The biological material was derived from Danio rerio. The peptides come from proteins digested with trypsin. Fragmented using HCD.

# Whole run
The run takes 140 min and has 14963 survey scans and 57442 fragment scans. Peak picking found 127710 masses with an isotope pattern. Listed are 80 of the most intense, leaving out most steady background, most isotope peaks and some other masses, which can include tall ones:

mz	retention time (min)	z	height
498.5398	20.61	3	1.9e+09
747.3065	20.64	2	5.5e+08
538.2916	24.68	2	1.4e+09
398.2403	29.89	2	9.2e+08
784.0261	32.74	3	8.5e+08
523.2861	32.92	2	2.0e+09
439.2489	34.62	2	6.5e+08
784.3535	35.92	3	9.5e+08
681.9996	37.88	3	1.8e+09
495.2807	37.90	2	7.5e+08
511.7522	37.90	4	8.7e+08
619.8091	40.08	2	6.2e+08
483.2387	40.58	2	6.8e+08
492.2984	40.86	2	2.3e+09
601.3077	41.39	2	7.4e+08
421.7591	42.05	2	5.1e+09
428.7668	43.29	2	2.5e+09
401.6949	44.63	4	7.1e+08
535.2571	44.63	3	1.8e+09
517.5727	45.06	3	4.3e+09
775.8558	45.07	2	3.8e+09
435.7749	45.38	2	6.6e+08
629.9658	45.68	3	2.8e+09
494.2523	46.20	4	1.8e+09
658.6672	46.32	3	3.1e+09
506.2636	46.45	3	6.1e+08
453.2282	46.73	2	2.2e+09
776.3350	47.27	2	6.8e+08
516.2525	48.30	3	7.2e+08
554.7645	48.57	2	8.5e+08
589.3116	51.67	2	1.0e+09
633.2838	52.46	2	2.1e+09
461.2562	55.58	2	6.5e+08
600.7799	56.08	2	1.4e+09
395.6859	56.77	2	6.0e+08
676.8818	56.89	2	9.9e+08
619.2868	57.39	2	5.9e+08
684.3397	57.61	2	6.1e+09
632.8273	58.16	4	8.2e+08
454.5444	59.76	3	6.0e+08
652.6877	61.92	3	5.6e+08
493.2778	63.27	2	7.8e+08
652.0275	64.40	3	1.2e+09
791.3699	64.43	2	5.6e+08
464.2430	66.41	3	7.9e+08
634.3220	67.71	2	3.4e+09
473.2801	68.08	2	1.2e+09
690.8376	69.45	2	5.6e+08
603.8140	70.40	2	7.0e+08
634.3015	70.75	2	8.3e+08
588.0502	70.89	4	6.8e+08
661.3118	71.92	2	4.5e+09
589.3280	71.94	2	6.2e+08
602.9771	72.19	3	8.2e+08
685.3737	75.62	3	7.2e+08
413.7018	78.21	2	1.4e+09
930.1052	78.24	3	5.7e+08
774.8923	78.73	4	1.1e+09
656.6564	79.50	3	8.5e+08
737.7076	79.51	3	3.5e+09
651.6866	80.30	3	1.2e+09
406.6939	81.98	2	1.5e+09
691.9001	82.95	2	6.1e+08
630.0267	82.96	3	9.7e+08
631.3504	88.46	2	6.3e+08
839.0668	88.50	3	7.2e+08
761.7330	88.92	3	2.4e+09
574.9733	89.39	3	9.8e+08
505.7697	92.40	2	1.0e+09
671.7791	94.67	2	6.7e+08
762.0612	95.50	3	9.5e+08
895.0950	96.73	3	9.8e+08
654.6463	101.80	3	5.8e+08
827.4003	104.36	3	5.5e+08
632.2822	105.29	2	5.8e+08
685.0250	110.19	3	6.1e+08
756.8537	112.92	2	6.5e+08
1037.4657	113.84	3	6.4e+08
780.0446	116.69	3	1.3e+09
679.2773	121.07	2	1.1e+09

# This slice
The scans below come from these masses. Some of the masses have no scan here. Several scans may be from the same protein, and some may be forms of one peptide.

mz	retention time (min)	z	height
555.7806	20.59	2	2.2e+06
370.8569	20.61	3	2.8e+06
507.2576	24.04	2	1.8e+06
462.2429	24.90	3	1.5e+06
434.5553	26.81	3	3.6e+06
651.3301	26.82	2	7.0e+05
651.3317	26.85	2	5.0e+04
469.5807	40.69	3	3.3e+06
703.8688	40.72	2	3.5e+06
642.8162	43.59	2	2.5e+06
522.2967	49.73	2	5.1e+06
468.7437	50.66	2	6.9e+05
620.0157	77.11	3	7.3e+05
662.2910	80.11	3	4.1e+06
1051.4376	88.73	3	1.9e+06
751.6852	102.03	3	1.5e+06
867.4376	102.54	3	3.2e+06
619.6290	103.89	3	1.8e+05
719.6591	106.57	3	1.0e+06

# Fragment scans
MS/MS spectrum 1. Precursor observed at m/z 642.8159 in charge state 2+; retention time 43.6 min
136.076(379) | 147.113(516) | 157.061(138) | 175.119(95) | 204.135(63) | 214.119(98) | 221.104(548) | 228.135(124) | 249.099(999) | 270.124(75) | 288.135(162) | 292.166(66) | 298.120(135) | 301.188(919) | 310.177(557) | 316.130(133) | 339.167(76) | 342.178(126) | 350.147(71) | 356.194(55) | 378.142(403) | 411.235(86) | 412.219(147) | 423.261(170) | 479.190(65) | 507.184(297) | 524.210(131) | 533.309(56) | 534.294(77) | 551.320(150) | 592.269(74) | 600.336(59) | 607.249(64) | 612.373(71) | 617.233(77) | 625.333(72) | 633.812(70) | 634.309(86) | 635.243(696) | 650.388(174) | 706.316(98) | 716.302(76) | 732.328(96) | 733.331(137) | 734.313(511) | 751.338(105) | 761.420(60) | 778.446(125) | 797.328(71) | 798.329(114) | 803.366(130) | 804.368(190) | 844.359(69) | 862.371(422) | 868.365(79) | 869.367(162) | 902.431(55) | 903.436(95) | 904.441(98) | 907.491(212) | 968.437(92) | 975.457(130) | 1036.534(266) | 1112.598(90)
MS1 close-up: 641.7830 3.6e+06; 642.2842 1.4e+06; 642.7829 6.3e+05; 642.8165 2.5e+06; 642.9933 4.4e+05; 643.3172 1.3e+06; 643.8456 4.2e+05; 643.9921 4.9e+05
Top hit: (pyro)-QHEEQVQIYK, probability 0.99
From: Lamin-B2 (lmnb2, B3DFN3)
Assigned peaks: 147.113: y1; 310.177: y2; 423.261: y3; 551.320: y4; 650.388: y5; 778.446: y6; 907.491: y7; 1036.534: y8; 249.099: b2; 378.142: b3; 507.184: b4; 635.243: b5; 734.313: b6; 862.371: b7; 975.457: b8; 292.166: y2-H2O; 533.309: y4-H2O; 534.294: y4-NH3; 761.420: y6-NH3; 617.233: b5-H2O; 716.302: b6-H2O; 844.359: b7-H2O; 221.104: a2; 350.147: a3; 479.190: a4; 607.249: a5; 706.316: a6; 633.812: p-H2O^2; 634.309: p-NH3^2; 228.135: int(QV); 356.194: int(QVQ); 524.210: int(HEEQ); 136.076: imm(Y)

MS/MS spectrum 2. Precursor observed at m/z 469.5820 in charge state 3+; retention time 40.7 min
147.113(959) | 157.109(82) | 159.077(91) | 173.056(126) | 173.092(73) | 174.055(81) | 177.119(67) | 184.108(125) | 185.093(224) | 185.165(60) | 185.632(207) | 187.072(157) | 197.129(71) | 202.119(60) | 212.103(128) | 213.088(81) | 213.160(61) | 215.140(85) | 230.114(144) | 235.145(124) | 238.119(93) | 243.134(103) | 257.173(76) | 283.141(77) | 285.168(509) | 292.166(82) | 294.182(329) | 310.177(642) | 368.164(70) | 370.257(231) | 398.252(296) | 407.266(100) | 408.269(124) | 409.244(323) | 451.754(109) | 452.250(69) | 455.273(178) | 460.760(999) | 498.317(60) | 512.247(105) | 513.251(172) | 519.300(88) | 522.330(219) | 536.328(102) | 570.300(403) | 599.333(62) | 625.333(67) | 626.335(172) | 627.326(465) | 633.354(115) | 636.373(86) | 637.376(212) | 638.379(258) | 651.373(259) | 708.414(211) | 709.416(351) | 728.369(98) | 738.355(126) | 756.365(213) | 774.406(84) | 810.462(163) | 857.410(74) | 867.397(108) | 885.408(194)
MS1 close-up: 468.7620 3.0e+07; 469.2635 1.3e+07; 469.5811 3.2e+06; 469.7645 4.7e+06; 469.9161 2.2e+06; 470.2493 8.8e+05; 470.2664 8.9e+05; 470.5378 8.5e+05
Top hit: RQIGDGEEIVYK, probability 0.99
From: Lamin-B2 (lmnb2, B3DFN3)
Assigned peaks: 147.113: y1; 310.177: y2; 409.244: y3; 522.330: y4; 651.373: y5; 285.168: b2; 398.252: b3; 455.273: b4; 570.300: b5; 627.326: b6; 756.365: b7; 885.408: b8; 292.166: y2-H2O; 738.355: b7-H2O; 867.397: b8-H2O; 257.173: a2; 370.257: a3; 728.369: a7; 857.410: a8; 159.077: int(GE-CO); 173.056: int(GD); 185.165: int(IV-CO); 187.072: int(GE); 213.160: int(IV); 215.140: int(EI-CO); 243.134: int(EI)

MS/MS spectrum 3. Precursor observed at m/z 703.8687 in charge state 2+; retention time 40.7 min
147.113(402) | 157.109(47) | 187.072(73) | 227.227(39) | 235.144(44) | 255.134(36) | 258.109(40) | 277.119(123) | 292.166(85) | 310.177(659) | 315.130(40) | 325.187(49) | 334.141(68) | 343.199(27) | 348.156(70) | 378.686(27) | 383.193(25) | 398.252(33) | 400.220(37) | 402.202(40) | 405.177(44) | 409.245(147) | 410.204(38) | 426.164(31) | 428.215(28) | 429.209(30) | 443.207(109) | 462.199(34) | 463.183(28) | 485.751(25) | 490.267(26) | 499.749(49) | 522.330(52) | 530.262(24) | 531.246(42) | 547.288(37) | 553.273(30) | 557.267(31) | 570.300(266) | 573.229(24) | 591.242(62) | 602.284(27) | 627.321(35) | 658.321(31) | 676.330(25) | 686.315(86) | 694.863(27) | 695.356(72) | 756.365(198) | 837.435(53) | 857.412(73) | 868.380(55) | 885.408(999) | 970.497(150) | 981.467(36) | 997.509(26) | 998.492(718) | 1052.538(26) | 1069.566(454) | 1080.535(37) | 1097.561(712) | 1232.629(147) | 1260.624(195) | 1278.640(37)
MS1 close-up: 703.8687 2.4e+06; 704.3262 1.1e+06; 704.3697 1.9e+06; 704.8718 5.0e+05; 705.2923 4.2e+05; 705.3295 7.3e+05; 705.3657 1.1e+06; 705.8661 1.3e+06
The same neutral mass as scan 2, in a different charge state and at about the same time. The peaks in common include that scan's b5, b6, b7, b8, y1, y2, y3 and y4.
Top hit: RQIGDGEEIVYK, probability 0.99
From: Lamin-B2 (lmnb2, B3DFN3)
Assigned peaks: 147.113: y1; 310.177: y2; 409.245: y3; 522.330: y4; 837.435: y7; 398.252: b3; 570.300: b5; 627.321: b6; 756.365: b7; 378.686: b7^2; 885.408: b8; 443.207: b8^2; 998.492: b9; 499.749: b9^2; 1097.561: b10; 1260.624: b11; 292.166: y2-H2O; 553.273: b5-NH3; 868.380: b8-NH3; 981.467: b9-NH3; 1080.535: b10-NH3; 857.412: a8; 970.497: a9; 1069.566: a10; 1232.629: a11; 694.863: p-H2O^2; 695.356: p-NH3^2; 187.072: int(GE)

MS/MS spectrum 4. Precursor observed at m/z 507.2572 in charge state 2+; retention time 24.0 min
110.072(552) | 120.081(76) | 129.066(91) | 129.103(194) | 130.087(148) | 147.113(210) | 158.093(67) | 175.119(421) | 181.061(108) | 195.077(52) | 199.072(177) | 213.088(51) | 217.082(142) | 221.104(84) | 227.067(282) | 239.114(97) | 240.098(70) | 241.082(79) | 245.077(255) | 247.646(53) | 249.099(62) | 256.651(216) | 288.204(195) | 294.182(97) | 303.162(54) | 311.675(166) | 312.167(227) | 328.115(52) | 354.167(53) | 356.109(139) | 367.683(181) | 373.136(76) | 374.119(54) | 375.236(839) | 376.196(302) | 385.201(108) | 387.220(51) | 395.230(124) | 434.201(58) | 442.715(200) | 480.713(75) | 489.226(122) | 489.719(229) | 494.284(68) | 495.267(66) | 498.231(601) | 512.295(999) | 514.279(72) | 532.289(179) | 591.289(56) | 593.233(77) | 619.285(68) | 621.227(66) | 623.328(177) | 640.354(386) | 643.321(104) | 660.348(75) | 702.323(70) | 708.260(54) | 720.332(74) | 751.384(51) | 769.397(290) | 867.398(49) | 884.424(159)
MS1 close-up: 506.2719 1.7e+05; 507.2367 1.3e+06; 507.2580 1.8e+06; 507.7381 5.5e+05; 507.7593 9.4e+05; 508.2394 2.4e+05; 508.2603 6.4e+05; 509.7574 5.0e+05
Top hit: EE(-h2o)LQHTFK, probability 0.45; alternatively E(-h2o)ELQHTFK, probability 0.45
Same sequence; the site is what is uncertain.
From: Lamin-B2 (lmnb2, B3DFN3)
Assigned peaks for the first candidate: 147.113: y1; 294.182: y2; 395.230: y3; 532.289: y4; 660.348: y5; 387.220: y6^2; 241.082: b2; 354.167: b3; 619.285: b5; 720.332: b6; 867.398: b7; 434.201: b7^2; 129.103: y1-H2O; 130.087: y1-NH3; 514.279: y4-H2O; 643.321: y5-NH3; 702.323: b6-H2O; 213.088: a2; 591.289: a5; 110.072: imm(H); 120.081: imm(F)

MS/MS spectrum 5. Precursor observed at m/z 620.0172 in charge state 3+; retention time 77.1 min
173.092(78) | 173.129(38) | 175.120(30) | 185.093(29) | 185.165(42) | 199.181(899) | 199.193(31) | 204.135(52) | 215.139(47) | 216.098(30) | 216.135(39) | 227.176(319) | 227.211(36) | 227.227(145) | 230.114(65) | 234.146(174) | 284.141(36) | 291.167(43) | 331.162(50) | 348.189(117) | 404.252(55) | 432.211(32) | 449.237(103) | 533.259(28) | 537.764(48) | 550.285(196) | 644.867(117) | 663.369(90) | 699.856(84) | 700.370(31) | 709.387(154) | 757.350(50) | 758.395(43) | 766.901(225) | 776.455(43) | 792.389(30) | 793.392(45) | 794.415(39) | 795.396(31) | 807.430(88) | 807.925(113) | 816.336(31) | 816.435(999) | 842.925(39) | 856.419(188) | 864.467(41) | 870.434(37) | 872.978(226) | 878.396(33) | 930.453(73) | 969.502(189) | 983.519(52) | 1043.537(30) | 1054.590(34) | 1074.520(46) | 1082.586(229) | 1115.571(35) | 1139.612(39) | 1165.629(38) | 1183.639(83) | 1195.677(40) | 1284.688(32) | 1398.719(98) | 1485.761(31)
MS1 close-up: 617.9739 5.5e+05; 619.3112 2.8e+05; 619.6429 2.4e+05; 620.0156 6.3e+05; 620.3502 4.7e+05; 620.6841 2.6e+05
Top hit: IIVDELRQDIITTNSK, probability 0.99
From: Small ribosomal subunit protein RACK1 (gnb2l1, O42248)
Assigned peaks: 234.146: y2; 348.189: y3; 449.237: y4; 550.285: y5; 663.369: y6; 776.455: y7; 644.867: y11^2; 709.387: y12^2; 766.901: y13^2; 816.435: y14^2; 872.978: y15^2; 227.176: b2; 1082.586: b9; 1195.677: b10; 216.135: y2-H2O; 331.162: y3-NH3; 432.211: y4-NH3; 533.259: y5-NH3; 758.395: y13-NH3^2; 807.430: y14-H2O^2; 807.925: y14-NH3^2; 864.467: y15-NH3^2; 199.181: a2; 1054.590: a9; 215.139: int(IT); 216.098: int(TN)

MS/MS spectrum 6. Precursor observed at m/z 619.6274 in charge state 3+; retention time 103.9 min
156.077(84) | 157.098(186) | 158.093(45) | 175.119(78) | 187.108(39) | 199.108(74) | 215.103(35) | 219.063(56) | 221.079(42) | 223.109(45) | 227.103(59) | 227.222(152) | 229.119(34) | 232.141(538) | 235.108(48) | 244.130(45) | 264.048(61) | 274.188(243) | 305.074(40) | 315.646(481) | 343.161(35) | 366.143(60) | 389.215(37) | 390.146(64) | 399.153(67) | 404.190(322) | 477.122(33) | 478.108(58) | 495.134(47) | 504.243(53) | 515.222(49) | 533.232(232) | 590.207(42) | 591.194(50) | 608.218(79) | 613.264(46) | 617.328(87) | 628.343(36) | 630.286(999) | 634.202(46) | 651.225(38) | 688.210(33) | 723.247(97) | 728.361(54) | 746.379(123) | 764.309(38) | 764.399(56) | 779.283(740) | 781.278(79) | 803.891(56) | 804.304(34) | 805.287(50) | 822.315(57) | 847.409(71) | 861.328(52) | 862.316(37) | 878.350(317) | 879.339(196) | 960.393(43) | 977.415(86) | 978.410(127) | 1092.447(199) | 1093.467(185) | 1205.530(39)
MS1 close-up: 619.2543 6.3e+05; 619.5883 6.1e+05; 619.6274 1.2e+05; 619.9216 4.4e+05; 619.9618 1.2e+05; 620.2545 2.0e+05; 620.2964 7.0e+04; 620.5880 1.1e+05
Top hit: YSDIRDVEDFLDDVR, probability 0.90
From: Ribosome biogenesis protein NOP53 (nop53, Q32LR6)
Assigned peaks: 175.119: y1; 274.188: y2; 389.215: y3; 504.243: y4; 617.328: y5; 764.399: y6; 746.379: y12^2; 803.891: y13^2; 847.409: y14^2; 158.093: y1-NH3; 1205.530: y10-NH3; 223.109: a2

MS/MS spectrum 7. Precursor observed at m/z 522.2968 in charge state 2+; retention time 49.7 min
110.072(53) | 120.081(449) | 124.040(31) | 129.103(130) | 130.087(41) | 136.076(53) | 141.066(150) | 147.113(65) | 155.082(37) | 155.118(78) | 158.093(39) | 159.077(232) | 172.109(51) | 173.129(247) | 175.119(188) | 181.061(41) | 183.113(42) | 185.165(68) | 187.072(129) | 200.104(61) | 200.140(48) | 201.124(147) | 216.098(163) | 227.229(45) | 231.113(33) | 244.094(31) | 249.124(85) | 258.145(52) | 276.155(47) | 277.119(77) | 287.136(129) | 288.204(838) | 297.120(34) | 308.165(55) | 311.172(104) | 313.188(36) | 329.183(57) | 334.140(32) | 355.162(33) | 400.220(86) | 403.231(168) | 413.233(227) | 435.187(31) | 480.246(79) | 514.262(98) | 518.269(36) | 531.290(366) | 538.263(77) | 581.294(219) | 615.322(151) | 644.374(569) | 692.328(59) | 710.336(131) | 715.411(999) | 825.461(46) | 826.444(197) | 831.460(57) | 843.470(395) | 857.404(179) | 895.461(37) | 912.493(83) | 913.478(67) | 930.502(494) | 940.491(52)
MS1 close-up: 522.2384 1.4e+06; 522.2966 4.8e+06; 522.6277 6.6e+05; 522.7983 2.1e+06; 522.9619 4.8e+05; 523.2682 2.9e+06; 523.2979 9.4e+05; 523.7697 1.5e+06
Top hit: LSQALQDLR, probability 0.99
From: Lamin-B2 (lmnb2, B3DFN3)
Assigned peaks: 175.119: y1; 288.204: y2; 403.231: y3; 531.290: y4; 644.374: y5; 715.411: y6; 843.470: y7; 930.502: y8; 201.124: b2; 329.183: b3; 400.220: b4; 158.093: y1-NH3; 514.262: y4-NH3; 825.461: y7-H2O; 826.444: y7-NH3; 413.233: y7-H2O^2; 912.493: y8-H2O; 913.478: y8-NH3; 183.113: b2-H2O; 311.172: b3-H2O; 173.129: a2; 172.109: int(QA-CO); 200.104: int(QA); 216.098: int(SQ); 244.094: int(QD); 287.136: int(SQA); 313.188: int(QAL)

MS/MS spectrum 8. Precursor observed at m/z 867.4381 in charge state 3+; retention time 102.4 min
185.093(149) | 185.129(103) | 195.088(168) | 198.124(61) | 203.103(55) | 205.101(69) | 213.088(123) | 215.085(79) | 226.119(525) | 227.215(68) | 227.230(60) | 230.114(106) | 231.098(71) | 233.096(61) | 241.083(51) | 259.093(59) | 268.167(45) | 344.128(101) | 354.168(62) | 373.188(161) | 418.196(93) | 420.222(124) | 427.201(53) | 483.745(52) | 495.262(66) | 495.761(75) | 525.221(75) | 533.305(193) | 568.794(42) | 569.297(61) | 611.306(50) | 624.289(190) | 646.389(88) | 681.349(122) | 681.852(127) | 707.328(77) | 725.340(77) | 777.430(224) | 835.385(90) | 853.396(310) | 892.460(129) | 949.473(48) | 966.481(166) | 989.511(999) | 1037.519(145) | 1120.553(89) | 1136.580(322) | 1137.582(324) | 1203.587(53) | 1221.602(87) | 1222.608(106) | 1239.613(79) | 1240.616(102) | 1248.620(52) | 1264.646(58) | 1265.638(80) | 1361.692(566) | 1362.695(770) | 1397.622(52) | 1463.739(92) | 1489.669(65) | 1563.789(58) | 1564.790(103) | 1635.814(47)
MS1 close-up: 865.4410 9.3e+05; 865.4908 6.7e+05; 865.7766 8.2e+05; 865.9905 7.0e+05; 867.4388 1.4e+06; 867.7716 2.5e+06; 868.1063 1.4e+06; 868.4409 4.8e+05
Top hit: GHSGWVTQIATTPQFPDMILSASR, probability 0.99
From: Small ribosomal subunit protein RACK1 (gnb2l1, O42248)
Assigned peaks: 420.222: y4; 533.305: y5; 646.389: y6; 777.430: y7; 892.460: y8; 989.511: y9; 495.262: y9^2; 1136.580: y10; 568.794: y10^2; 1264.646: y11; 1361.692: y12; 681.349: y12^2; 1563.789: y14; 195.088: b2; 525.221: b5; 624.289: b6; 725.340: b7; 853.396: b8; 427.201: b8^2; 966.481: b9; 483.745: b9^2; 1037.519: b10; 1239.613: b12; 707.328: b7-H2O; 354.168: b7-H2O^2; 835.385: b8-H2O; 418.196: b8-H2O^2; 1120.553: b11-H2O; 1221.602: b12-H2O; 611.306: b12-H2O^2; 185.093: int(PD-CO); 185.129: int(IA); 198.124: int(PQ-CO); 203.103: int(TT); 213.088: int(PD); 226.119: int(PQ); 230.114: int(TQ); 344.128: int(PDM); 373.188: int(PQF); 495.761: y9^2 iso1; 681.852: y12^2 iso1; 1137.582: y10 iso1; 1222.608: b12-H2O iso1; 1240.616: b12 iso1; 1265.638: y11 iso1; 1362.695: y12 iso1; 1564.790: y14 iso1

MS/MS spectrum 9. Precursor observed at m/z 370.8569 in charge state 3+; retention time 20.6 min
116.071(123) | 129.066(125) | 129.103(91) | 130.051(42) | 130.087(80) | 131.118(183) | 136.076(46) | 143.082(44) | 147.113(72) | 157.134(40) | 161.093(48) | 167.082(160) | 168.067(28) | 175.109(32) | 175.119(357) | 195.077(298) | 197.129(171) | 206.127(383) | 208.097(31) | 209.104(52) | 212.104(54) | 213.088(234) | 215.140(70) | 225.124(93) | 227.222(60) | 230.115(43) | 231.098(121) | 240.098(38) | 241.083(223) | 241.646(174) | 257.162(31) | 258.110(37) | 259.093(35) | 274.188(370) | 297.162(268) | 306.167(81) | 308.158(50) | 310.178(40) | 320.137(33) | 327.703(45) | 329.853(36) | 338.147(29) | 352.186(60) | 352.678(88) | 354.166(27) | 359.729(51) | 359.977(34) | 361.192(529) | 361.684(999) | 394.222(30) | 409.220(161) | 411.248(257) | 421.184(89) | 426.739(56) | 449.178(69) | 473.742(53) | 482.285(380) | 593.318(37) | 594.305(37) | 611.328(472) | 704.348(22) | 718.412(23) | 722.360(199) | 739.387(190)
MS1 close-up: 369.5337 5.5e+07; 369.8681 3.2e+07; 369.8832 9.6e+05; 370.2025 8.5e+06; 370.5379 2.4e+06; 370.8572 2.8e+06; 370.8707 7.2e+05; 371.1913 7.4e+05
Top hit: EELQEAHVR, probability 0.99
From: Lamin-B2 (lmnb2, B3DFN3)
Assigned peaks: 175.119: y1; 274.188: y2; 411.248: y3; 206.127: y3^2; 482.285: y4; 241.646: y4^2; 611.328: y5; 306.167: y5^2; 739.387: y6; 426.739: y7^2; 259.093: b2; 257.162: y2-NH3; 394.222: y3-NH3; 593.318: y5-H2O; 594.305: y5-NH3; 297.162: y5-H2O^2; 722.360: y6-NH3; 361.192: y6-H2O^2; 361.684: y6-NH3^2; 241.083: b2-H2O; 354.166: b3-H2O; 231.098: a2; 209.104: int(AH); 230.115: int(QE-CO); 240.098: int(QE-H2O); 258.110: int(QE); 320.137: int(EAH-H2O); 338.147: int(EAH)

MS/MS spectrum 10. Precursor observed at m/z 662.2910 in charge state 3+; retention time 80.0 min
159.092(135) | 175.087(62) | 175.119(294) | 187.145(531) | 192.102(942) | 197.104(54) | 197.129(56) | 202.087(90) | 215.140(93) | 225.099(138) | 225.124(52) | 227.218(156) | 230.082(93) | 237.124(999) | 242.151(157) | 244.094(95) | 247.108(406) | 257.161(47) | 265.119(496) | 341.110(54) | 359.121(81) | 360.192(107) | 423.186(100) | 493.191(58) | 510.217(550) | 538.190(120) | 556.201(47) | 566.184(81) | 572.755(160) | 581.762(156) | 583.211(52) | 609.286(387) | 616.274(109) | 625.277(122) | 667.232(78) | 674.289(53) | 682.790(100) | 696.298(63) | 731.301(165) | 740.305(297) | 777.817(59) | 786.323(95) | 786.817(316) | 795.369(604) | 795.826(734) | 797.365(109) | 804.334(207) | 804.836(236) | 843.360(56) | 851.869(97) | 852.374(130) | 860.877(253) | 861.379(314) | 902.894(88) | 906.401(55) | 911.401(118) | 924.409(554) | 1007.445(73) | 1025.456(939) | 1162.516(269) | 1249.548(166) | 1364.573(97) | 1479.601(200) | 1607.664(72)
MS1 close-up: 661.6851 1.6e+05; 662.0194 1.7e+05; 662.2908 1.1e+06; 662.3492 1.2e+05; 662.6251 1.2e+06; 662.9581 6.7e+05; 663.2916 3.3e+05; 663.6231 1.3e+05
Top hit: YTIQDDSHTEWVSC[+45.9877]VR, probability 0.90
From: Small ribosomal subunit protein RACK1 (gnb2l1, O42248)
Assigned peaks: 175.119: y1; 423.186: y3; 510.217: y4; 609.286: y5; 795.369: y6; 924.409: y7; 1025.456: y8; 1162.516: y9; 581.762: y9^2; 1249.548: y10; 625.277: y10^2; 1364.573: y11; 682.790: y11^2; 1479.601: y12; 740.305: y12^2; 1607.664: y13; 804.334: y13^2; 860.877: y14^2; 911.401: y15^2; 265.119: b2; 257.161: y2-NH3; 493.191: y4-NH3; 906.401: y7-H2O; 1007.445: y8-H2O; 572.755: y9-H2O^2; 616.274: y10-H2O^2; 731.301: y12-H2O^2; 795.826: y13-NH3^2; 851.869: y14-H2O^2; 902.894: y15-NH3^2; 247.108: b2-H2O; 360.192: b3-H2O; 237.124: a2; 187.145: int(TI-CO); 197.104: int(SH-CO); 197.129: int(TI-H2O); 215.140: int(TI); 225.099: int(SH); 242.151: int(IQ); 244.094: int(QD); 359.121: int(QDD); 159.092: imm(W); 804.836: y13^2 iso1; 852.374: y14-H2O^2 iso1; 861.379: y14^2 iso1

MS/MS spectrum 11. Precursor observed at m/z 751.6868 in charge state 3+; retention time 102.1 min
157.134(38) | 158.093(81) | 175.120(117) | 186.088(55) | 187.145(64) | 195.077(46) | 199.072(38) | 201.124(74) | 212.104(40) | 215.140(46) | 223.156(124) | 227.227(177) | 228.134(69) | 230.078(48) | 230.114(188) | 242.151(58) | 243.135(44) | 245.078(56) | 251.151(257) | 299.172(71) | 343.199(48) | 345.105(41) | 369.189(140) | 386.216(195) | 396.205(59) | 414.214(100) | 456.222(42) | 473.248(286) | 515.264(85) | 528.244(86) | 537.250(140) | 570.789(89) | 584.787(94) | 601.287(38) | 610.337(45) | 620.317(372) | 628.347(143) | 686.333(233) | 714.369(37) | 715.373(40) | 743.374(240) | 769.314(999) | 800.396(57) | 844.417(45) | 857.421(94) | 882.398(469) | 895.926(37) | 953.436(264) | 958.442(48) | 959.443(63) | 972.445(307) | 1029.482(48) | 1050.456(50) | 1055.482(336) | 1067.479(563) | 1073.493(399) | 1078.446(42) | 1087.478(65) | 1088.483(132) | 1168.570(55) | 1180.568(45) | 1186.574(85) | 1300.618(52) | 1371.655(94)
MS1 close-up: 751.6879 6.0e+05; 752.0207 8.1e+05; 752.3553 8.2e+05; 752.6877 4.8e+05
Top hit: HLYTLDGGDTINALC[+45.9877]FSPNR, probability 0.90
From: Small ribosomal subunit protein RACK1 (gnb2l1, O42248)
Assigned peaks: 175.120: y1; 386.216: y3; 473.248: y4; 620.317: y5; 769.314: y6; 882.398: y7; 953.436: y8; 1067.479: y9; 1180.568: y10; 251.151: b2; 414.214: b3; 515.264: b4; 628.347: b5; 743.374: b6; 800.396: b7; 857.421: b8; 972.445: b9; 1073.493: b10; 537.250: b10^2; 1186.574: b11; 1300.618: b12; 1371.655: b13; 686.333: b13^2; 158.093: y1-NH3; 369.189: y3-NH3; 456.222: y4-NH3; 1050.456: y9-NH3; 396.205: b3-H2O; 610.337: b5-H2O; 1055.482: b10-H2O; 528.244: b10-H2O^2; 1168.570: b11-H2O; 584.787: b11-H2O^2; 223.156: a2; 186.088: int(NA); 187.145: int(TL-CO); 212.104: int(PN); 215.140: int(TL); 228.134: int(IN); 230.078: int(DGG); 299.172: int(INA); 345.105: int(DGGD)

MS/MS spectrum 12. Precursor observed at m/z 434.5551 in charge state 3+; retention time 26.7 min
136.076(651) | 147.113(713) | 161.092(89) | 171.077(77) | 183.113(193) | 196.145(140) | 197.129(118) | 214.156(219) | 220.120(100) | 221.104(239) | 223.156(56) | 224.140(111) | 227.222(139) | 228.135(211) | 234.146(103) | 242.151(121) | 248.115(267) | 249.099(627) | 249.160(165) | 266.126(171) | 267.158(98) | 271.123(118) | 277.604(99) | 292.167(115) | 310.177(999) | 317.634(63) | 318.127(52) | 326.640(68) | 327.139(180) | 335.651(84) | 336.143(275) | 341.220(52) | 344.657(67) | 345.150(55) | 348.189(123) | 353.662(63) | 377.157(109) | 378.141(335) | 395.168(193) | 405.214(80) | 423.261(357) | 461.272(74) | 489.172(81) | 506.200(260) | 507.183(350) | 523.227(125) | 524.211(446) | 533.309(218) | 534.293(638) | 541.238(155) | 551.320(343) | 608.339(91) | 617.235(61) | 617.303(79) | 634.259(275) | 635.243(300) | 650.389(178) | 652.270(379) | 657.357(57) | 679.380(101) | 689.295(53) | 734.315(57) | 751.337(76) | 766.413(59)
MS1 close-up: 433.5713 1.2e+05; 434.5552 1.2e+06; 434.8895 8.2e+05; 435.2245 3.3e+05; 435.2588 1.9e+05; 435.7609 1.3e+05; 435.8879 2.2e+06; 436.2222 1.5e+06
Against scan 1, this peptide measures about 17.03 Da heavier. The peaks in common include scan 1's y1, y2, y3, y4 and y5. Shifted by that mass: scan 1's b2 to 266.126, b3 to 395.168, b4 to 524.211, b5 to 652.270, b6 to 751.337.
Top hit: QHEEQVQIYK, probability 0.99
From: Lamin-B2 (lmnb2, B3DFN3)
Assigned peaks: 147.113: y1; 310.177: y2; 423.261: y3; 551.320: y4; 650.389: y5; 266.126: b2; 395.168: b3; 524.211: b4; 652.270: b5; 326.640: b5^2; 751.337: b6; 292.167: y2-H2O; 533.309: y4-H2O; 534.293: y4-NH3; 248.115: b2-H2O; 249.099: b2-NH3; 377.157: b3-H2O; 378.141: b3-NH3; 506.200: b4-H2O; 507.183: b4-NH3; 634.259: b5-H2O; 635.243: b5-NH3; 317.634: b5-H2O^2; 318.127: b5-NH3^2; 734.315: b6-NH3; 214.156: int(QI-CO); 228.135: int(QV); 242.151: int(QI); 341.220: int(VQI); 405.214: int(QIY); 136.076: imm(Y)

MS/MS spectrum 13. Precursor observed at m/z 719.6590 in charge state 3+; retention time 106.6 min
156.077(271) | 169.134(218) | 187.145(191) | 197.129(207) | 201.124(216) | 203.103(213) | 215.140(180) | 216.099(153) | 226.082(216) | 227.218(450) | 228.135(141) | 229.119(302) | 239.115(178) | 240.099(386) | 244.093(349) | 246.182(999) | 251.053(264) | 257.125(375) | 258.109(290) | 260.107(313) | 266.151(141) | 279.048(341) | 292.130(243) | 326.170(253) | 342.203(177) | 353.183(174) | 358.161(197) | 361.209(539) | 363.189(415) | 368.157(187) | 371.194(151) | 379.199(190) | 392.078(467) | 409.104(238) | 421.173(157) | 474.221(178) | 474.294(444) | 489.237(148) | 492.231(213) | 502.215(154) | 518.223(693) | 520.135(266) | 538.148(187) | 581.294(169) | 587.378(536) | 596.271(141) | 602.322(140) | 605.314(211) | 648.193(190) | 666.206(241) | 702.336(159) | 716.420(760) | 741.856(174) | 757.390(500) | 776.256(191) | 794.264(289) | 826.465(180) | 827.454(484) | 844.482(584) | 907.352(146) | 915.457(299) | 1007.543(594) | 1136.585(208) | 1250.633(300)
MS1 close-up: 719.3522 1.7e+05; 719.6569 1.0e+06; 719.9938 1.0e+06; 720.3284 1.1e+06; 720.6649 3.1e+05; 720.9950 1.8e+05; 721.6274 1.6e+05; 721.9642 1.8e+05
Top hit: EC[+45.9877]MQQQLNEYQELLDVK, probability 0.90
From: Lamin-B2 (lmnb2, B3DFN3)
Assigned peaks: 246.182: y2; 361.209: y3; 474.294: y4; 587.378: y5; 716.420: y6; 844.482: y7; 1007.543: y8; 1136.585: y9; 1250.633: y10; 279.048: b2; 538.148: b4; 666.206: b5; 794.264: b6; 907.352: b7; 826.465: y7-H2O; 827.454: y7-NH3; 392.078: b3-H2O; 520.135: b4-H2O; 648.193: b5-H2O; 776.256: b6-H2O; 251.053: a2; 201.124: int(LD-CO); 216.099: int(NE-CO); 226.082: int(NE-H2O); 228.135: int(LN); 229.119: int(LD); 240.099: int(QE-H2O); 244.093: int(NE); 257.125: int(QQ); 258.109: int(QE); 260.107: int(MQ); 292.130: int(YQ); 342.203: int(LLD); 353.183: int(QEL-H2O); 371.194: int(QEL); 409.104: int(C[+45.9877]MQ); 421.173: int(EYQ)

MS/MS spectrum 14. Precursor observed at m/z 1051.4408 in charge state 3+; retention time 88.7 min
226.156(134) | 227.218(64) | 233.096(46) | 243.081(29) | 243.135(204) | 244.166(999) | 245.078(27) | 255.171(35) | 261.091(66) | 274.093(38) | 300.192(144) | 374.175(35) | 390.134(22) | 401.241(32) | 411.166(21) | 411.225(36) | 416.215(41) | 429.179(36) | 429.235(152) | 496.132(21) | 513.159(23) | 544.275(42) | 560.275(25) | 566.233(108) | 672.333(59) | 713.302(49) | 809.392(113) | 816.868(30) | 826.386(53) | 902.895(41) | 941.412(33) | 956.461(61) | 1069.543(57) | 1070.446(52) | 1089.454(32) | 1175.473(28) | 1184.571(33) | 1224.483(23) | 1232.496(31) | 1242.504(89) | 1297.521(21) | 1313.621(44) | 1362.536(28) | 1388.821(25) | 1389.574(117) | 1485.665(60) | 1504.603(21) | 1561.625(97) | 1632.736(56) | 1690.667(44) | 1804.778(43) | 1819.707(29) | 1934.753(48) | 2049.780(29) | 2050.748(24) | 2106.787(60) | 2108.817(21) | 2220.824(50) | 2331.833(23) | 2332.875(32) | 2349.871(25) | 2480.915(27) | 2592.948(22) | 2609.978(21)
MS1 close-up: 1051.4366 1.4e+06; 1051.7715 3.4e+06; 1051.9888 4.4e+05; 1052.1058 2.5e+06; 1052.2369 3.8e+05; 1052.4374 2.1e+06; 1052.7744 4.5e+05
Top hit: SVIEMENGDDEEGDFGDEDLFHQQGDPK, probability 0.99
From: Lamin-B2 (lmnb2, B3DFN3)
Assigned peaks: 244.166: y2; 416.215: y4; 544.275: y5; 672.333: y6; 809.392: y7; 956.461: y8; 1069.543: y9; 1184.571: y10; 1313.621: y11; 1485.665: y13; 1632.736: y14; 816.868: y14^2; 1804.778: y16; 902.895: y16^2; 1089.454: y19^2; 1175.473: y21^2; 1232.496: y22^2; 1362.536: y24^2; 300.192: b3; 429.235: b4; 560.275: b5; 226.156: y2-H2O; 411.225: b4-H2O; 401.241: a4; 233.096: int(EM-CO); 243.081: int(EM-H2O); 243.135: int(IE); 245.078: int(DE); 261.091: int(EM); 374.175: int(IEM); 390.134: int(EME)

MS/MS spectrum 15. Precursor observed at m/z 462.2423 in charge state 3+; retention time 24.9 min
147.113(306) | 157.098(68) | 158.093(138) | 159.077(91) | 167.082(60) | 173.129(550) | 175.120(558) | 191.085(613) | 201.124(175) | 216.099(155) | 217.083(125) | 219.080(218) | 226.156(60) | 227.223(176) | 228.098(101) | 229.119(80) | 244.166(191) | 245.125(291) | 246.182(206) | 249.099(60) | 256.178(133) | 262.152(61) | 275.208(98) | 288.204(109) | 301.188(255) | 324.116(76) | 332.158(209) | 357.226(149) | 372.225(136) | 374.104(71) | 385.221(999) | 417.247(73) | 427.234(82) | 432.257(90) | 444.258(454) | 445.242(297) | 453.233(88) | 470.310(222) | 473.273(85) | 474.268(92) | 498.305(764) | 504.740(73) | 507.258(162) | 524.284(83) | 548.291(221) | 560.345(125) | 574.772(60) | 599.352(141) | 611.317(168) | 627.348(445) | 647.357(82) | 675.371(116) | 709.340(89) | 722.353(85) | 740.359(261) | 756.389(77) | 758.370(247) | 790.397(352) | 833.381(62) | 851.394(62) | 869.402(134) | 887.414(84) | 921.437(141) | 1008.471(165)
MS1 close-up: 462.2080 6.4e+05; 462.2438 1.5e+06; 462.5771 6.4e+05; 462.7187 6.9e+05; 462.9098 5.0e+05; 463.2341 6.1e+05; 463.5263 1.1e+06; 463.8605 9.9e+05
Top hit: RVELEESS(-h2o)TAGPK, probability 0.75; alternatively RVELEESST(-h2o)AGPK, probability 0.10
Same sequence; the site is what is uncertain.
From: Lamin-B2 (lmnb2, B3DFN3)
Assigned peaks for the first candidate: 147.113: y1; 244.166: y2; 301.188: y3; 372.225: y4; 473.273: y5; 758.370: y8; 887.414: y9; 256.178: b2; 385.221: b3; 498.305: b4; 627.348: b5; 756.389: b6; 226.156: y2-H2O; 524.284: y6-H2O; 611.317: y7-H2O; 740.359: y8-H2O; 869.402: y9-H2O; 357.226: a3; 470.310: a4; 599.352: a5

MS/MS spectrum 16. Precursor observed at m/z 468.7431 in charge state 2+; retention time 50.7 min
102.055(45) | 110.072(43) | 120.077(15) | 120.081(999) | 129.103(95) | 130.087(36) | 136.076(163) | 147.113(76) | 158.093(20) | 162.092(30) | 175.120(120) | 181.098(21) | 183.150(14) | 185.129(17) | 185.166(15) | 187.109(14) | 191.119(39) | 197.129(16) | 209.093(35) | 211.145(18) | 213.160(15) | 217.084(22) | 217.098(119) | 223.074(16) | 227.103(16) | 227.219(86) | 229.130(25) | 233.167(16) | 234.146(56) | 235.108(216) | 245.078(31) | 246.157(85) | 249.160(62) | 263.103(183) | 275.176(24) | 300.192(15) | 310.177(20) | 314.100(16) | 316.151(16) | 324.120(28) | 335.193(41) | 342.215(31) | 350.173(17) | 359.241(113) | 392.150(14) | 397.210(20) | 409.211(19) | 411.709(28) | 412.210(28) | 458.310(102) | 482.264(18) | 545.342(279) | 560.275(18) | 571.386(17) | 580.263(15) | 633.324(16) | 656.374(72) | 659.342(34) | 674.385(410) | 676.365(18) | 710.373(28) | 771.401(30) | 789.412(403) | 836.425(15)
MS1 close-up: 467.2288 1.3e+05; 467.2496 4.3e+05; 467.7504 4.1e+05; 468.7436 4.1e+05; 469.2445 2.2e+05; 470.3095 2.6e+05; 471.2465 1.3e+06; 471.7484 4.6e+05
Top hit: FDESVIAR, probability 0.99
From: Trafficking protein particle complex subunit 5 (trappc5, Q6DGL5)
Assigned peaks: 175.120: y1; 246.157: y2; 359.241: y3; 458.310: y4; 545.342: y5; 674.385: y6; 789.412: y7; 263.103: b2; 392.150: b3; 158.093: y1-NH3; 229.130: y2-NH3; 342.215: y3-NH3; 656.374: y6-H2O; 771.401: y7-H2O; 235.108: a2; 185.129: int(IA); 185.166: int(VI-CO); 187.109: int(SV); 213.160: int(VI); 217.084: int(ES); 245.078: int(DE); 300.192: int(SVI); 316.151: int(ESV); 102.055: imm(E); 120.081: imm(F)

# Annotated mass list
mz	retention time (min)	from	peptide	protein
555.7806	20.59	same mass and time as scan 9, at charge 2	EELQEAHVR	lmnb2
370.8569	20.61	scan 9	EELQEAHVR	lmnb2
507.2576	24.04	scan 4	EE(-h2o)LQHTFK (site uncertain)	lmnb2
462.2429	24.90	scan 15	RVELEESS(-h2o)TAGPK (site uncertain)	lmnb2
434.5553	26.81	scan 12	QHEEQVQIYK	lmnb2
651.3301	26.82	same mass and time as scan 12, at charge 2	QHEEQVQIYK	lmnb2
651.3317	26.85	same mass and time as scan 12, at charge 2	QHEEQVQIYK	lmnb2
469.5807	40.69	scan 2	RQIGDGEEIVYK	lmnb2
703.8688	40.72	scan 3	RQIGDGEEIVYK	lmnb2
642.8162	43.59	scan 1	(pyro)-QHEEQVQIYK	lmnb2
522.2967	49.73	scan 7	LSQALQDLR	lmnb2
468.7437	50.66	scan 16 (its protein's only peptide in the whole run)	FDESVIAR	trappc5 (rests on one peptide)
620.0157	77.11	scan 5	IIVDELRQDIITTNSK	gnb2l1
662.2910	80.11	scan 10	YTIQDDSHTEWVSC[+45.9877]VR	gnb2l1
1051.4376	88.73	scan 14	SVIEMENGDDEEGDFGDEDLFHQQGDPK	lmnb2
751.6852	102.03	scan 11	HLYTLDGGDTINALC[+45.9877]FSPNR	gnb2l1
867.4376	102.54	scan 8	GHSGWVTQIATTPQFPDMILSASR	gnb2l1
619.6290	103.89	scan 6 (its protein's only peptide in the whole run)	YSDIRDVEDFLDDVR	nop53 (rests on one peptide)
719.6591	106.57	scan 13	EC[+45.9877]MQQQLNEYQELLDVK	lmnb2

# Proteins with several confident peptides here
- Scans 1, 2, 3, 4, 7, 9, 12, 13, 14 and 15: 8 peptides of Lamin-B2 (lmnb2, B3DFN3). These scans cover residues 236-244, 246-263, 285-293, 345-361, 415-427, 471-482 and 546-573 of its 583 residues.
- Scans 5, 8, 10 and 11: 4 peptides of Small ribosomal subunit protein RACK1 (gnb2l1, O42248). These scans cover residues 13-36, 140-155, 226-245 and 265-280 of its 317 residues.